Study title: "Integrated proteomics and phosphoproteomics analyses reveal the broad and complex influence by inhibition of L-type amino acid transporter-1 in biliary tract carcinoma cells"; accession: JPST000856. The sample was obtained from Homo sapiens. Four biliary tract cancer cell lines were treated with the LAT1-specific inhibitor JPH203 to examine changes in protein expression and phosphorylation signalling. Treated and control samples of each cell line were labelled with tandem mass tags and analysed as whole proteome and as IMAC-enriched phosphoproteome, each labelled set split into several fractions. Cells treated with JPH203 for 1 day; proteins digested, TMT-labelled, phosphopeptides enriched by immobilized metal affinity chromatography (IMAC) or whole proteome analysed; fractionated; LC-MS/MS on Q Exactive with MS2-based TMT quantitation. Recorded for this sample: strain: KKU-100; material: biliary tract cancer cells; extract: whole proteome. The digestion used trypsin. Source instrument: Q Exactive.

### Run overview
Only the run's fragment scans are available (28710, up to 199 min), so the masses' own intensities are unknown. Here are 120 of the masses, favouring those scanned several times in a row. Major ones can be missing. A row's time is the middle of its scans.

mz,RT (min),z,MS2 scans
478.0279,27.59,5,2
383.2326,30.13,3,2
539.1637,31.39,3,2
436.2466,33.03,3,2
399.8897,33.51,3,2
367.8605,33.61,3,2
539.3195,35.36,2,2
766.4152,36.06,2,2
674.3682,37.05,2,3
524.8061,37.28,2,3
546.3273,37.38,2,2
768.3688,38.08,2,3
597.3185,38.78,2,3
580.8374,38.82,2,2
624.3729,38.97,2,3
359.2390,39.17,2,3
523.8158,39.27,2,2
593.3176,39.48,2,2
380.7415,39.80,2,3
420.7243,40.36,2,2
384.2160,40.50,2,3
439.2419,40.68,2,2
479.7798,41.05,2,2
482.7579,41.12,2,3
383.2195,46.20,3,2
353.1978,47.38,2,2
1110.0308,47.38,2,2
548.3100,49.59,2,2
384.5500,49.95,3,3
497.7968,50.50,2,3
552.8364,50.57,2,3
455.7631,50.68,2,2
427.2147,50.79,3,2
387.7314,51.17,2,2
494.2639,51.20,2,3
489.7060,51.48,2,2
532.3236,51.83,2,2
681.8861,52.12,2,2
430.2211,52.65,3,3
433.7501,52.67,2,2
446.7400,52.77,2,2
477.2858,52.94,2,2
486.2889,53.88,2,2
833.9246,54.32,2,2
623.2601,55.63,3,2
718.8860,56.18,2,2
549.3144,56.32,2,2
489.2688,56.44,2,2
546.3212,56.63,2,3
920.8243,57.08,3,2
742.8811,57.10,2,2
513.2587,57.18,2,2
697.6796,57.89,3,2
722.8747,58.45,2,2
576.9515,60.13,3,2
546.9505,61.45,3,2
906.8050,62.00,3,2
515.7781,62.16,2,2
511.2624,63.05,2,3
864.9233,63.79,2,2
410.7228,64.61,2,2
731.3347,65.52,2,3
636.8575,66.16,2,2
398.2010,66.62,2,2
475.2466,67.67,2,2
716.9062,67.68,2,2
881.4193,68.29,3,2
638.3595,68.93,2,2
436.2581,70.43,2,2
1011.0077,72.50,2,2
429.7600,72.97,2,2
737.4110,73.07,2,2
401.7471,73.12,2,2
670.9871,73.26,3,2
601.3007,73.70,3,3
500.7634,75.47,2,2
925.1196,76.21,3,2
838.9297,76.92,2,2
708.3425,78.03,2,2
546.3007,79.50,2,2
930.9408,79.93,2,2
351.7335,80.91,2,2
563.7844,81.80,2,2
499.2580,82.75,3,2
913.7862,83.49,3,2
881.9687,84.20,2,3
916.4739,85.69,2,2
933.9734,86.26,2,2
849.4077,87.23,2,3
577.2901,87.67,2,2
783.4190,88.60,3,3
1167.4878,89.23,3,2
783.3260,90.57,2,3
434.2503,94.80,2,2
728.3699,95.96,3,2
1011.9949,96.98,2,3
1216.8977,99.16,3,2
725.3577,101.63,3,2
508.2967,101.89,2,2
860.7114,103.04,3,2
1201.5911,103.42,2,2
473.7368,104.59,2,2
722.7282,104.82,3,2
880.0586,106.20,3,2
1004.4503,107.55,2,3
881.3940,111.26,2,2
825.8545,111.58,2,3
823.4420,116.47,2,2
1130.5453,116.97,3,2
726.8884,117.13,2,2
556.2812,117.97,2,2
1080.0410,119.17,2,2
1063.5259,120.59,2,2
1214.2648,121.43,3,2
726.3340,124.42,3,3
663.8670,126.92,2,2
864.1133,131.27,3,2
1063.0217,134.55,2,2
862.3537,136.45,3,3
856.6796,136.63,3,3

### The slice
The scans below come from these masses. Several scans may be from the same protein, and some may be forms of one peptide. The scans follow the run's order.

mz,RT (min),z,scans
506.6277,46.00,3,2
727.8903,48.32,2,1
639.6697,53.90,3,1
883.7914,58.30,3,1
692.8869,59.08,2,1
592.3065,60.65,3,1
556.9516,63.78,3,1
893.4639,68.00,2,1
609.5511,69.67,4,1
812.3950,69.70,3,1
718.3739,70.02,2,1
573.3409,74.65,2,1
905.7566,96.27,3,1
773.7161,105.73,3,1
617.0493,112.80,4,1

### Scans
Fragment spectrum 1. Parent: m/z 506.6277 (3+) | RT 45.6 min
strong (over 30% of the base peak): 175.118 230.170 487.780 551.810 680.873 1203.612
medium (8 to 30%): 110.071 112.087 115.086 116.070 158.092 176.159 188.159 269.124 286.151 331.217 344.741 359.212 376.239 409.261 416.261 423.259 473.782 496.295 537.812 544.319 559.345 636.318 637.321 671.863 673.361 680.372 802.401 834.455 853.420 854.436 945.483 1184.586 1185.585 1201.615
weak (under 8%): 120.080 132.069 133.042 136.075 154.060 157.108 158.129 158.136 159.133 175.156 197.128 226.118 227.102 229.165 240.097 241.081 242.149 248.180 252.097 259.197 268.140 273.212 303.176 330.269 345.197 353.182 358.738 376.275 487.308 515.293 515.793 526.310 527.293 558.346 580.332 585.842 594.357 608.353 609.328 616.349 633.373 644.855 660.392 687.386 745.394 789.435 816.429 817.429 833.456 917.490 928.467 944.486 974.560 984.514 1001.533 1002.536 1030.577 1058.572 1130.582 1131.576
Ranked matches:
#1 (+229.16)-EK(+229.16)EEQLQR (confidence 0.99)
Explained peaks: {"175.118": "y(1)", "230.170": "whole tag", "487.780": "b(4)^2+", "551.810": "b(5)^2+", "158.092": "y(1)-NH3", "423.259": "b(3)^2+", "544.319": "y(4)", "359.212": "b(1)", "673.361": "y(5)", "112.087": "imm. R-NH3", "331.217": "a(1)", "286.151": "y(2)-NH3", "802.401": "y(6)", "416.261": "y(3)", "303.176": "y(2)", "608.353": "b(6)^2+", "358.738": "b(2)^2+", "616.349": "internal-K(+229.16)EE", "268.140": "y(6)^3+", "580.332": "y(7)^2+", "157.108": "y(1)-H2O", "526.310": "y(4)-H2O", "527.293": "y(4)-NH3", "974.560": "b(4)"}

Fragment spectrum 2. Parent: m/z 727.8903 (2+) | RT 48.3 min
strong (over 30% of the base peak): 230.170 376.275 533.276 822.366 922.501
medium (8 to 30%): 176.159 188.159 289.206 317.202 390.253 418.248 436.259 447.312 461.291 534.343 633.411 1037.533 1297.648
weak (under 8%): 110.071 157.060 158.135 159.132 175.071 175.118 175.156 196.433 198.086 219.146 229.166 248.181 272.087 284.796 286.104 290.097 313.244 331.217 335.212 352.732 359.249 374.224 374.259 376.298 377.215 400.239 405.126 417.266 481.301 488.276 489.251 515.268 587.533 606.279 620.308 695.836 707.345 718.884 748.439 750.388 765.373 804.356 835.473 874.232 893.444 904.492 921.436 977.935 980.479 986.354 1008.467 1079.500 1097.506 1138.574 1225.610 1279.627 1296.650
Ranked matches:
#1 (+229.16)-STN(+0.98)SSDVSAK(+229.16) (confidence 0.99)
Explained peaks: {"230.170": "whole tag", "533.276": "b(3)", "922.501": "y(7)", "376.275": "y(1)", "822.366": "b(6)", "633.411": "y(4)", "534.343": "y(3)", "317.202": "b(1)", "447.312": "y(2)", "418.248": "b(2)", "289.206": "a(1)", "390.253": "a(2)", "1037.533": "y(8)", "835.473": "y(6)", "1008.467": "b(8)", "620.308": "b(4)", "921.436": "b(7)", "748.439": "y(5)", "804.356": "b(6)-H2O", "1079.500": "b(9)", "718.884": "parent-H2O^2+", "400.239": "b(2)-H2O", "904.492": "y(7)-H2O", "1138.574": "y(9)", "893.444": "a(7)", "405.126": "internal-N(+0.98)SSD", "290.097": "internal-N(+0.98)SS", "175.071": "internal-SS", "272.087": "internal-N(+0.98)SS-H2O", "515.268": "b(3)-H2O", "359.249": "y(1)-NH3", "157.060": "internal-SS-H2O", "707.345": "b(5)"}

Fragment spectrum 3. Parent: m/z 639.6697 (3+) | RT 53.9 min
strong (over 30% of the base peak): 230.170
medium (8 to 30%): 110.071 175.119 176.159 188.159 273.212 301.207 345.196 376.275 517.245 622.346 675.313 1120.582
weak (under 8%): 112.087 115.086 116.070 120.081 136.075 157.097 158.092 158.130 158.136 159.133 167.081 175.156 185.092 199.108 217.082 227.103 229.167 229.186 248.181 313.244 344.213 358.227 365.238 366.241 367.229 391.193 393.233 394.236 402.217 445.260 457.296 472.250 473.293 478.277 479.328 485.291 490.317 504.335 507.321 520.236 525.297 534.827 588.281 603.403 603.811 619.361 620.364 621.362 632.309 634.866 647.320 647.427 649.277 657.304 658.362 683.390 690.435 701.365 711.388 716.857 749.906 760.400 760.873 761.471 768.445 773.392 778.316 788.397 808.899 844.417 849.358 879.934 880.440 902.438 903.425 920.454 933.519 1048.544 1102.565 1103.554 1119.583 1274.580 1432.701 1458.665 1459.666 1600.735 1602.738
Ranked matches:
#1 (+229.16)-APSPEK(+229.16)AEEESER (confidence 0.99)
Explained peaks: {"230.170": "whole tag", "273.212": "a(1)", "175.119": "y(1)", "301.207": "b(1)", "391.193": "y(3)", "808.899": "y(12)^2+", "158.092": "y(1)-NH3", "485.291": "b(3)", "649.277": "y(5)", "716.857": "y(10)^2+", "520.236": "y(4)", "849.358": "y(7)", "457.296": "a(3)", "534.827": "b(6)^2+", "112.087": "imm. R-NH3", "634.866": "b(8)^2+", "603.811": "y(8)^2+", "1432.701": "y(10)", "711.388": "b(5)", "683.390": "a(5)", "778.316": "y(6)", "768.445": "internal-PSPEK(+229.16)"}

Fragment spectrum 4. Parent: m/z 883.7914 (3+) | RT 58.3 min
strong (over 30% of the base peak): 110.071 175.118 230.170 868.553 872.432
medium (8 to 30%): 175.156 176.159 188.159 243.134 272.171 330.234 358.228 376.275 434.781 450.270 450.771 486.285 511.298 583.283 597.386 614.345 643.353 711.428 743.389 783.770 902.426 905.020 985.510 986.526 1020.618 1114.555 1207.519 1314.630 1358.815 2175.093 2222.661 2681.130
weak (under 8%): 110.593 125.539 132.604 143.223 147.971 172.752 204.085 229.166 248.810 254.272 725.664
Ranked matches:
#1 (+229.16)-QQQEELEAEHGTGDK(+229.16)PAAPR (confidence 0.99)
Explained peaks: {"230.170": "whole tag", "868.553": "y(6)", "110.071": "imm. H", "872.432": "b(5)", "175.118": "y(1)", "434.781": "y(6)^2+", "358.228": "b(1)", "330.234": "a(1)", "1114.555": "b(7)", "511.298": "y(5)", "743.389": "b(4)", "486.285": "b(2)", "985.510": "b(6)", "272.171": "y(2)", "1314.630": "b(9)", "243.134": "internal-EL", "614.345": "b(3)"}

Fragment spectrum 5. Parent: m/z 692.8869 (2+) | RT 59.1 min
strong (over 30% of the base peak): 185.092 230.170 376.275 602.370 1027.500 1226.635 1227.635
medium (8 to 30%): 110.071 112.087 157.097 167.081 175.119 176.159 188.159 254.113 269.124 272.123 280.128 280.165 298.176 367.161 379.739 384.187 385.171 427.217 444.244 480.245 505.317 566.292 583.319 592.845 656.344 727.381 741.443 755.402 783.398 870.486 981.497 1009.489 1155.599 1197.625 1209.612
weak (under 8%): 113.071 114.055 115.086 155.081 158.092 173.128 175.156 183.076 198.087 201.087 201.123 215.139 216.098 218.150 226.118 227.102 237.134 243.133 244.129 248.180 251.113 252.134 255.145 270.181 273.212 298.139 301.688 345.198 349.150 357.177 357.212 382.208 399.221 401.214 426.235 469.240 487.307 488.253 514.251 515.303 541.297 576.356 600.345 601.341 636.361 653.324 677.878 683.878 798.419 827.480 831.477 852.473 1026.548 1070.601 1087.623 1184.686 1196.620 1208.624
Ranked matches:
#1 (+42.01)-ASPSLERPEK(+229.16) (confidence 0.99)
Explained peaks: {"602.370": "y(3)", "230.170": "whole tag", "376.275": "y(1)", "367.161": "b(4)-H2O", "741.443": "y(4)-NH3", "783.398": "b(7)", "427.217": "internal-PSLE", "254.113": "internal-SPS-H2O", "280.165": "internal-PSL-H2O", "505.317": "y(2)", "1009.489": "b(9)", "385.171": "b(4)", "870.486": "y(5)-NH3", "583.319": "internal-PSLER", "592.845": "y(8)^2+", "755.402": "a(7)", "480.245": "b(5)-H2O", "280.128": "b(3)-H2O", "981.497": "a(9)", "112.087": "imm. R-NH3", "298.176": "internal-PSL", "272.123": "internal-SPS", "1184.686": "y(8)", "636.361": "y(9)^2+", "183.076": "b(2)-H2O", "298.139": "b(3)", "201.087": "b(2)", "683.878": "parent-H2O^2+", "357.177": "a(4)", "1070.601": "y(7)-NH3", "114.055": "b(1)", "1087.623": "y(7)", "487.307": "y(2)-H2O"}

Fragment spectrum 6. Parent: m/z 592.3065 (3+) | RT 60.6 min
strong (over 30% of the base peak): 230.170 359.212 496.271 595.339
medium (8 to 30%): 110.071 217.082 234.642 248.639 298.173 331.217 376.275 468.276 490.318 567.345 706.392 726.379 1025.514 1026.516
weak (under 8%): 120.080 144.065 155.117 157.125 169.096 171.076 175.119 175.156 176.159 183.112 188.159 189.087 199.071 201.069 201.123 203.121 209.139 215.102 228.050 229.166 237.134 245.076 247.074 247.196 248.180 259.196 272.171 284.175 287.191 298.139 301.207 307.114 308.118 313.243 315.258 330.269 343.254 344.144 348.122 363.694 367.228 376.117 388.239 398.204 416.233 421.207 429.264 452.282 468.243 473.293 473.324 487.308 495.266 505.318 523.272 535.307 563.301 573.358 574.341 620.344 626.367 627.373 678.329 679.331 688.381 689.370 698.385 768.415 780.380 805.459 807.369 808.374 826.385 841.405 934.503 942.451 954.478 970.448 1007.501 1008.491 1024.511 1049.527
Ranked matches:
#1 (+229.16)-EHVMN(+0.98)EVDTNK(+229.16) (confidence 0.99)
Explained peaks: {"496.271": "b(2)", "230.170": "whole tag", "359.212": "b(1)", "595.339": "b(3)", "376.275": "y(1)", "468.276": "a(2)", "706.392": "y(4)", "490.318": "y(2)", "110.071": "imm. H", "248.639": "b(2)^2+", "567.345": "a(3)", "298.173": "b(3)^2+", "331.217": "a(1)", "217.082": "internal-DT", "726.379": "b(4)", "841.405": "b(5)", "245.076": "internal-N(+0.98)E", "805.459": "y(5)", "421.207": "b(5)^2+", "473.293": "y(2)-NH3", "199.071": "internal-DT-H2O", "189.087": "internal-DT-CO", "688.381": "y(4)-H2O", "247.074": "internal-MN(+0.98)", "215.102": "internal-VD", "970.448": "b(6)", "689.370": "y(4)-NH3", "344.144": "internal-N(+0.98)EV", "209.139": "internal-HV-CO", "1049.527": "y(7)", "376.117": "internal-MN(+0.98)E", "698.385": "a(4)", "237.134": "internal-HV", "574.341": "y(3)-NH3", "573.358": "y(3)-H2O", "934.503": "y(6)", "942.451": "a(6)", "363.694": "b(4)^2+"}

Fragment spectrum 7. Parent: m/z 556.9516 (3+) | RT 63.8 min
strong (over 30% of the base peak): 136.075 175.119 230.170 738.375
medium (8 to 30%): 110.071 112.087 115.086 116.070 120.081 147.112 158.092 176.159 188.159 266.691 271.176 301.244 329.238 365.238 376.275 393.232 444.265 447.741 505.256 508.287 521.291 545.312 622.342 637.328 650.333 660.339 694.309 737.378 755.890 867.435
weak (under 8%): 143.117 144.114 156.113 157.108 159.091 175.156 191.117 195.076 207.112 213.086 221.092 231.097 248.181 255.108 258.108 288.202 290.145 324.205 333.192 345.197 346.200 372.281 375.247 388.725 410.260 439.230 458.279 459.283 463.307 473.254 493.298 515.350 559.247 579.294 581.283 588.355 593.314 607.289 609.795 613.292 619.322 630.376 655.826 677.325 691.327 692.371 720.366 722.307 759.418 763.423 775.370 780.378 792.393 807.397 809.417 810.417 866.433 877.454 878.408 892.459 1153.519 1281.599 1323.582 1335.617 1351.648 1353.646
Ranked matches:
#1 (+229.16)-VDTDDRTEGYLR (confidence 0.99)
Explained peaks: {"230.170": "whole tag", "175.119": "y(1)", "136.075": "imm. Y", "738.375": "y(6)", "660.339": "b(4)", "444.265": "b(2)", "508.287": "y(4)", "505.256": "y(8)^2+", "158.092": "y(1)-NH3", "447.741": "y(7)^2+", "637.328": "y(5)", "301.244": "a(1)", "329.238": "b(1)", "112.087": "imm. R-NH3", "271.176": "y(2)-NH3", "545.312": "b(3)", "613.292": "y(10)^2+", "775.370": "b(5)", "609.795": "b(9)^2+", "288.202": "y(2)", "439.230": "y(7)-NH3^2+", "720.366": "y(6)-H2O", "581.283": "b(8)^2+", "619.322": "y(5)-H2O", "877.454": "y(7)-NH3", "1323.582": "y(11)-NH3", "157.108": "y(1)-H2O", "691.327": "b(10)^2+"}

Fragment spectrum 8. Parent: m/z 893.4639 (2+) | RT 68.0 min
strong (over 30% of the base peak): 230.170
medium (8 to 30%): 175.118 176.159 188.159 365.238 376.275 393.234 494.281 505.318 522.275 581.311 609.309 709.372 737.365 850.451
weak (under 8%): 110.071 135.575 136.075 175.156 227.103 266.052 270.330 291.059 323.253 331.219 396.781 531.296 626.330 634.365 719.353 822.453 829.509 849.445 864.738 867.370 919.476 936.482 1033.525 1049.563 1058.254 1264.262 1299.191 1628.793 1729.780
Ranked matches:
#1 (+229.16)-YESQLSTNEEK(+229.16) (confidence 0.99)
Explained peaks: {"230.170": "whole tag", "376.275": "y(1)", "737.365": "b(4)", "522.275": "b(2)", "494.281": "a(2)", "850.451": "b(5)", "393.234": "b(1)", "709.372": "a(4)", "609.309": "b(3)", "505.318": "y(2)", "581.311": "a(3)", "365.238": "a(1)", "936.482": "y(6)", "919.476": "b(6)-H2O", "136.075": "imm. Y", "1049.563": "y(7)", "849.445": "y(5)", "822.453": "a(5)", "634.365": "y(3)", "719.353": "b(4)-H2O"}

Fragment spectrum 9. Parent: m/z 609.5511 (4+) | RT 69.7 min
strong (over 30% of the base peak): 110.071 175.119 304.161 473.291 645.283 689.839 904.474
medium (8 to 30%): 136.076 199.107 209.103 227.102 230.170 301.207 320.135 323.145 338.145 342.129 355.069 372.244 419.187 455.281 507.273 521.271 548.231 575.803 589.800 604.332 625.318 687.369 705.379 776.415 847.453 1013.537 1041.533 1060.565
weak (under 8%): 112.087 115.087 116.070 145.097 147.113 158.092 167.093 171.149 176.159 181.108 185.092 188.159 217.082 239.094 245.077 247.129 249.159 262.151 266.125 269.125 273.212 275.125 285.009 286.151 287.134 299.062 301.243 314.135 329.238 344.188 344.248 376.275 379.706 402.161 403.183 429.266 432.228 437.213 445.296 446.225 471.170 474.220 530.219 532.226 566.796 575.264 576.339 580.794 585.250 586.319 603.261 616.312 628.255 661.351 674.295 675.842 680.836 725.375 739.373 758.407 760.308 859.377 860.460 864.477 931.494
Ranked matches:
#1 (+229.16)-AATMTAAGHHAEVVVDPEDER (confidence 0.99)
Explained peaks: {"645.283": "y(5)", "304.161": "y(2)", "110.071": "imm. H", "175.119": "y(1)", "473.291": "b(3)", "689.839": "b(12)^2+", "904.474": "b(8)", "230.170": "whole tag", "604.332": "b(4)", "372.244": "b(2)", "625.318": "b(11)^2+", "589.800": "b(10)^2+", "847.453": "b(7)", "1041.533": "b(9)", "209.103": "internal-HA", "548.231": "y(4)", "705.379": "b(5)", "776.415": "b(6)", "521.271": "b(9)^2+", "419.187": "y(3)", "320.135": "internal-HAE-H2O", "687.369": "b(5)-H2O", "342.129": "internal-DPE", "301.207": "b(1)", "199.107": "internal-PE-CO", "1013.537": "a(9)", "323.145": "y(5)^2+", "338.145": "internal-HAE", "455.281": "b(3)-H2O", "227.102": "internal-PE", "760.308": "y(6)", "158.092": "y(1)-NH3", "739.373": "b(13)^2+", "445.296": "a(3)", "287.134": "y(2)-NH3", "530.219": "y(4)-H2O", "273.212": "a(1)", "628.255": "y(5)-NH3", "580.794": "b(10)-H2O^2+", "403.183": "internal-AGHH", "112.087": "imm. R-NH3", "437.213": "internal-HAEV", "859.377": "y(7)", "275.125": "internal-HH", "680.836": "b(12)-H2O^2+", "286.151": "y(2)-H2O", "181.108": "internal-HA-CO", "344.248": "a(2)", "245.077": "internal-ED", "471.170": "internal-PEDE", "402.161": "y(3)-NH3", "247.129": "internal-HH-CO", "758.407": "b(6)-H2O", "616.312": "b(11)-H2O^2+", "576.339": "a(4)", "586.319": "b(4)-H2O", "217.082": "internal-ED-CO", "266.125": "internal-AGH"}

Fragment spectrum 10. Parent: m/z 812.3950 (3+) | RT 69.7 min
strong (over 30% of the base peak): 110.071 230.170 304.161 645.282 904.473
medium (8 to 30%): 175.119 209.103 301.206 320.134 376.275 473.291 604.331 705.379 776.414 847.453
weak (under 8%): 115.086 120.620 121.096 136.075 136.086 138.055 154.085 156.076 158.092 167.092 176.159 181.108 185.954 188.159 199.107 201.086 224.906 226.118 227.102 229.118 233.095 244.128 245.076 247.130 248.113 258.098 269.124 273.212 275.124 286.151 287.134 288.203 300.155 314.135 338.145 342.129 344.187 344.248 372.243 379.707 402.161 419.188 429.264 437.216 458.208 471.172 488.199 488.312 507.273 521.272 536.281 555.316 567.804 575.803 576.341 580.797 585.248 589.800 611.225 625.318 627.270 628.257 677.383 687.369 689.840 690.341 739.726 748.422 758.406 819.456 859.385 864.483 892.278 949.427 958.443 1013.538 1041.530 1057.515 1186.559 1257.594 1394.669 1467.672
Same neutral mass as scan 9, at another charge and at about the same time. The peaks in common include that scan's b(10)^2+, b(11)^2+, b(12)^2+, y(1), y(2), y(3), y(5) and y(7).
Ranked matches:
#1 (+229.16)-AATMTAAGHHAEVVVDPEDER (confidence 0.90)
Explained peaks: {"110.071": "imm. H", "645.282": "y(5)", "304.161": "y(2)", "904.473": "b(8)", "230.170": "whole tag", "175.119": "y(1)", "847.453": "b(7)", "705.379": "b(5)", "776.414": "b(6)", "604.331": "b(4)", "473.291": "b(3)", "209.103": "internal-HA", "320.134": "internal-HAE-H2O", "301.206": "b(1)", "1041.530": "b(9)", "690.341": "b(12)^2+ M+1", "372.243": "b(2)", "342.129": "internal-DPE", "338.145": "internal-HAE", "1257.594": "y(11)", "181.108": "internal-HA-CO", "1013.538": "a(9)", "589.800": "b(10)^2+", "689.840": "b(12)^2+", "628.257": "y(5)-NH3", "687.369": "b(5)-H2O", "419.188": "y(3)", "286.151": "y(2)-H2O", "227.102": "internal-PE", "437.216": "internal-HAEV", "758.406": "b(6)-H2O", "521.272": "b(9)^2+", "287.134": "y(2)-NH3", "199.107": "internal-PE-CO", "748.422": "a(6)", "275.124": "internal-HH", "1186.559": "y(10)", "471.172": "internal-PEDE", "1057.515": "y(9)", "273.212": "a(1)", "819.456": "a(7)", "576.341": "a(4)", "677.383": "a(5)", "158.092": "y(1)-NH3", "247.130": "internal-HH-CO", "625.318": "b(11)^2+", "958.443": "y(8)", "580.797": "b(10)-H2O^2+", "226.118": "internal-TAA-H2O", "344.248": "a(2)", "402.161": "y(3)-NH3", "245.076": "internal-ED", "300.155": "internal-AEV", "859.385": "y(7)", "627.270": "y(5)-H2O", "229.118": "internal-EV", "233.095": "internal-TM", "201.086": "internal-AE", "244.128": "internal-TAA"}

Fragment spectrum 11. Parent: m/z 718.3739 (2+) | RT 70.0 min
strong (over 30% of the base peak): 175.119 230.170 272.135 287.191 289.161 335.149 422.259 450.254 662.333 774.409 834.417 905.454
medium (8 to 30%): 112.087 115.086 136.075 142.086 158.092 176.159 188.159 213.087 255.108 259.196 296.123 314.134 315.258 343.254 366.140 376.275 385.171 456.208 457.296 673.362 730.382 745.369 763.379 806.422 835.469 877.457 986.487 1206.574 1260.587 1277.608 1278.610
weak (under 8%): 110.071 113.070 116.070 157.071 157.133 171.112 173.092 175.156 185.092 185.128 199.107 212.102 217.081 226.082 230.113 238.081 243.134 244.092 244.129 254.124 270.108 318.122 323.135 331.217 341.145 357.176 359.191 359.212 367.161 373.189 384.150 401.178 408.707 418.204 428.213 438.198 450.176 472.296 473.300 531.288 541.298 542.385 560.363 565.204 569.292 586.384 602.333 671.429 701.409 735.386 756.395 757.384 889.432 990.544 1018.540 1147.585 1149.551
Ranked matches:
#1 (+229.16)-GYPDTAALENR (confidence 0.99)
Explained peaks: {"230.170": "whole tag", "287.191": "b(1)", "774.409": "y(7)", "422.259": "a(2)", "450.254": "b(2)", "175.119": "y(1)", "289.161": "y(2)", "662.333": "b(4)", "905.454": "b(7)", "834.417": "b(6)", "272.135": "y(2)-NH3", "986.487": "y(9)", "259.196": "a(1)", "763.379": "b(5)", "158.092": "y(1)-NH3", "136.075": "imm. Y", "213.087": "internal-PD", "296.123": "internal-PDT-H2O", "314.134": "internal-PDT", "456.208": "internal-PDTAA", "112.087": "imm. R-NH3", "745.369": "b(5)-H2O", "806.422": "a(6)", "877.457": "a(7)", "673.362": "y(6)", "385.171": "internal-PDTA", "531.288": "y(4)", "428.213": "internal-ALEN", "244.129": "internal-TAA", "173.092": "internal-TA", "185.092": "internal-PD-CO", "157.133": "internal-AL-CO", "889.432": "y(8)", "757.384": "y(7)-NH3", "1018.540": "b(8)", "243.134": "internal-LE", "401.178": "y(3)-NH3", "185.128": "internal-AL", "418.204": "y(3)", "735.386": "a(5)", "1149.551": "y(10)", "226.082": "internal-EN-H2O", "244.092": "internal-EN", "569.292": "internal-PDTAAL", "217.081": "internal-DT", "357.176": "internal-LEN", "756.395": "y(7)-H2O", "1147.585": "b(9)", "990.544": "a(8)"}

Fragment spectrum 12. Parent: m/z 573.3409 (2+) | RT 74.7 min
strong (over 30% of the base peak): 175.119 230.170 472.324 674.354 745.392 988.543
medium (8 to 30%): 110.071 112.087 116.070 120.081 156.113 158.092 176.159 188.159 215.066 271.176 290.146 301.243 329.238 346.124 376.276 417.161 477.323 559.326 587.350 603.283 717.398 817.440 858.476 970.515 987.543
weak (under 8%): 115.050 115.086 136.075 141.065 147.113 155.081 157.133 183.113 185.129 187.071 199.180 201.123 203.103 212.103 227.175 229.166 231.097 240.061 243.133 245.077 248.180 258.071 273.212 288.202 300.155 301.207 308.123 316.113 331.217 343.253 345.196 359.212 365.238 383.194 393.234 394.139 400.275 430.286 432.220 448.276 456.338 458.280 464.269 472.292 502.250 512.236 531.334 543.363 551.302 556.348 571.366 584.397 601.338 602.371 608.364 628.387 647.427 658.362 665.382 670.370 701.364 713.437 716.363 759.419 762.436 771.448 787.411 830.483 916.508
Ranked matches:
#1 (+229.16)-VTEDALIR (confidence 0.99)
Explained peaks: {"230.170": "whole tag", "175.119": "y(1)", "674.354": "b(4)", "472.324": "y(4)", "745.392": "b(5)", "158.092": "y(1)-NH3", "858.476": "b(6)", "329.238": "b(1)", "301.243": "a(1)", "271.176": "y(2)-NH3", "817.440": "y(7)", "346.124": "internal-TED", "559.326": "b(3)", "587.350": "y(5)", "112.087": "imm. R-NH3", "717.398": "a(5)", "417.161": "internal-TEDA", "830.483": "a(6)", "430.286": "b(2)", "288.202": "y(2)", "300.155": "internal-DAL", "316.113": "internal-EDA", "531.334": "a(3)"}

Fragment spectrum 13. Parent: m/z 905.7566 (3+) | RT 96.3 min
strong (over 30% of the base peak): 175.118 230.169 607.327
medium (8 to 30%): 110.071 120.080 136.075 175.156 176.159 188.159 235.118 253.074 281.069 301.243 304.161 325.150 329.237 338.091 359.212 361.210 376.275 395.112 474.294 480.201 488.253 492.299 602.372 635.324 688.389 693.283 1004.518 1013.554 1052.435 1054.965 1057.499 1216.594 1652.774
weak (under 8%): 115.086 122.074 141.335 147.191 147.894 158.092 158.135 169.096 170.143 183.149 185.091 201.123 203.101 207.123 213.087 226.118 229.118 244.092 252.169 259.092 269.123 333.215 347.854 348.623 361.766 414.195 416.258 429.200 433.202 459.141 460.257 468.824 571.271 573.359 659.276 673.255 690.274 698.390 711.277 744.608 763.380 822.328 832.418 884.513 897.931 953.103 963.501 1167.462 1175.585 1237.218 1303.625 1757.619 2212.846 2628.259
Ranked matches:
#1 (+229.16)-VYDPK(+229.16)NEEDDMVEMEEER (confidence 0.99)
Explained peaks: {"230.169": "whole tag", "607.327": "b(3)", "175.118": "y(1)", "329.237": "b(1)", "1054.965": "y(15)^2+", "1052.435": "y(8)", "301.243": "a(1)", "474.294": "b(2)-H2O", "304.161": "y(2)", "492.299": "b(2)", "693.283": "y(5)", "136.075": "imm. Y", "1167.462": "y(9)", "822.328": "y(6)", "433.202": "y(3)", "897.931": "b(11)^2+", "158.092": "y(1)-NH3", "832.418": "b(10)^2+"}

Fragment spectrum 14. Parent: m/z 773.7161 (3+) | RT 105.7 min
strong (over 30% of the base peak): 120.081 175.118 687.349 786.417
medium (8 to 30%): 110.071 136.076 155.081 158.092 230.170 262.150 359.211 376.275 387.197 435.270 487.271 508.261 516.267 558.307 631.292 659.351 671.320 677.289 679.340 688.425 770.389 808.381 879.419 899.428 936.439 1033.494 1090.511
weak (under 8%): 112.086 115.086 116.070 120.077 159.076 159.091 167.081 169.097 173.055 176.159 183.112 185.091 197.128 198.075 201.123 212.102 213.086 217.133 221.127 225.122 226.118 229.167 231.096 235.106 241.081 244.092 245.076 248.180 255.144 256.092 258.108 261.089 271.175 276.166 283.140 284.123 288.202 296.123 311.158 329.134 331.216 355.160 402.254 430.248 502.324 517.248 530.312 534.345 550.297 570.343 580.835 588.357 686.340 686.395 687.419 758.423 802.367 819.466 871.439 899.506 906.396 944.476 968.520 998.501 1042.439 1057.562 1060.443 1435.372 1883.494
Ranked matches:
#1 (+229.16)-EAGAEVLSAGDGPGAEEDFLR (confidence 0.99)
Explained peaks: {"687.349": "b(5)", "175.118": "y(1)", "120.081": "imm. F", "786.417": "b(6)", "558.307": "b(4)", "230.170": "whole tag", "435.270": "y(3)", "1090.511": "y(10)", "936.439": "y(8)", "487.271": "b(3)", "659.351": "a(5)", "359.211": "b(1)", "1033.494": "y(9)", "679.340": "y(5)", "808.381": "y(6)", "158.092": "y(1)-NH3", "155.081": "internal-GP", "879.419": "y(7)", "758.423": "a(6)", "159.076": "internal-SA", "550.297": "y(4)", "530.312": "a(4)", "258.108": "internal-GAE", "183.112": "internal-LS-H2O", "899.506": "b(7)", "201.123": "internal-LS", "112.086": "imm. R-NH3", "173.055": "internal-GD", "968.520": "b(8)-H2O", "1057.562": "b(9)", "212.102": "internal-GPG", "245.076": "internal-ED", "430.248": "b(2)", "288.202": "y(2)", "244.092": "internal-AGD", "226.118": "internal-PGA", "355.160": "internal-PGAE", "271.175": "y(2)-NH3", "283.140": "internal-GPGA", "402.254": "a(2)", "331.216": "a(1)", "517.248": "y(9)^2+"}

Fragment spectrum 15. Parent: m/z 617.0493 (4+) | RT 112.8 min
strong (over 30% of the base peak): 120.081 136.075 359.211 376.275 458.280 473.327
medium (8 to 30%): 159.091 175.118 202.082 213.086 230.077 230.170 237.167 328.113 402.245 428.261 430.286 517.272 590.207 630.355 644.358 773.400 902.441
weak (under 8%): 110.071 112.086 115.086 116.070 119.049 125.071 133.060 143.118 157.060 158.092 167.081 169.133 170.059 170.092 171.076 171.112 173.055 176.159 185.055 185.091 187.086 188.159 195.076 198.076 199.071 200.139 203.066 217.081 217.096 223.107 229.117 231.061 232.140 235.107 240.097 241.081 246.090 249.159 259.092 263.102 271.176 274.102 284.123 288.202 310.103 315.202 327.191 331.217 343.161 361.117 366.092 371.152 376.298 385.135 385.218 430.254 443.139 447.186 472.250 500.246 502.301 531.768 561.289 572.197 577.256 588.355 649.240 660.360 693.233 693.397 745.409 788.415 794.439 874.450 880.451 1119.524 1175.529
Ranked matches:
#1 (+229.16)-EVWEETDGLDPN(+0.98)DFDPK(+229.16) (confidence 0.90)
Explained peaks: {"473.327": "y(2)", "120.081": "imm. F", "376.275": "y(1)", "458.280": "b(2)", "359.211": "b(1)", "328.113": "internal-DPN(+0.98)", "230.170": "whole tag", "773.400": "b(4)", "644.358": "b(3)", "237.167": "y(2)^2+", "213.086": "internal-DP", "159.091": "imm. W", "902.441": "b(5)", "590.207": "internal-PN(+0.98)DFD", "430.286": "a(2)", "185.091": "internal-DP-CO", "143.118": "internal-GL-CO", "331.217": "a(1)", "235.107": "internal-DF-CO", "263.102": "internal-DF", "217.081": "internal-TD", "745.409": "a(4)", "588.355": "y(3)", "241.081": "internal-EE-H2O", "443.139": "internal-DPN(+0.98)D", "203.066": "internal-N(+0.98)D-CO", "274.102": "internal-TDG", "1175.529": "b(8)", "259.092": "internal-EE", "531.768": "y(7)^2+", "229.117": "internal-LD", "171.112": "internal-GL", "231.061": "internal-N(+0.98)D", "173.055": "internal-DG", "199.071": "internal-TD-H2O", "874.450": "a(5)"}

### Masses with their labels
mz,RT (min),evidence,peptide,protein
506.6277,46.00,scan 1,(+229.16)-EK(+229.16)EEQLQR,MAP7
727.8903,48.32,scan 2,(+229.16)-STN(+0.98)SSDVSAK(+229.16),WDHD1
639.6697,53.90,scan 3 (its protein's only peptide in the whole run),(+229.16)-APSPEK(+229.16)AEEESER,ASNS (rests on one peptide)
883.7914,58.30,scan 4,(+229.16)-QQQEELEAEHGTGDK(+229.16)PAAPR,BYSL
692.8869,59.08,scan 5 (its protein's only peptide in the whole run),(+42.01)-ASPSLERPEK(+229.16),KRR1 (rests on one peptide)
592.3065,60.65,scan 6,(+229.16)-EHVMN(+0.98)EVDTNK(+229.16),NUCB2
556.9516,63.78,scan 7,(+229.16)-VDTDDRTEGYLR,SLC39A6
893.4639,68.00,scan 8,(+229.16)-YESQLSTNEEK(+229.16),SLC39A6
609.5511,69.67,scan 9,(+229.16)-AATMTAAGHHAEVVVDPEDER,BYSL
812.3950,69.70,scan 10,(+229.16)-AATMTAAGHHAEVVVDPEDER,BYSL
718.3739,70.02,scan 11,(+229.16)-GYPDTAALENR,NCOR2
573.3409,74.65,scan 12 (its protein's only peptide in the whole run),(+229.16)-VTEDALIR,PDE12 (rests on one peptide)
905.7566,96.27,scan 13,(+229.16)-VYDPK(+229.16)NEEDDMVEMEEER,NUCB2
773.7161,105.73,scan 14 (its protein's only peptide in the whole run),(+229.16)-EAGAEVLSAGDGPGAEEDFLR,FAM98C (rests on one peptide)
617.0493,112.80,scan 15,(+229.16)-EVWEETDGLDPN(+0.98)DFDPK(+229.16),NUCB2

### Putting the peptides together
- Scans 4, 9 and 10: 2 peptides of Bystin (BYSL, Q13895). These scans cover residues 64-83 and 111-131 of its 437 residues.
- Scans 6, 13 and 15: 3 peptides of Nucleobindin-2 (NUCB2, P80303). These scans cover residues 231-247, 277-294 and 299-309 of its 420 residues.
- Scans 7 and 8: 2 peptides of Zinc transporter ZIP6 (SLC39A6, Q13433). These scans cover residues 473-495 of its 755 residues.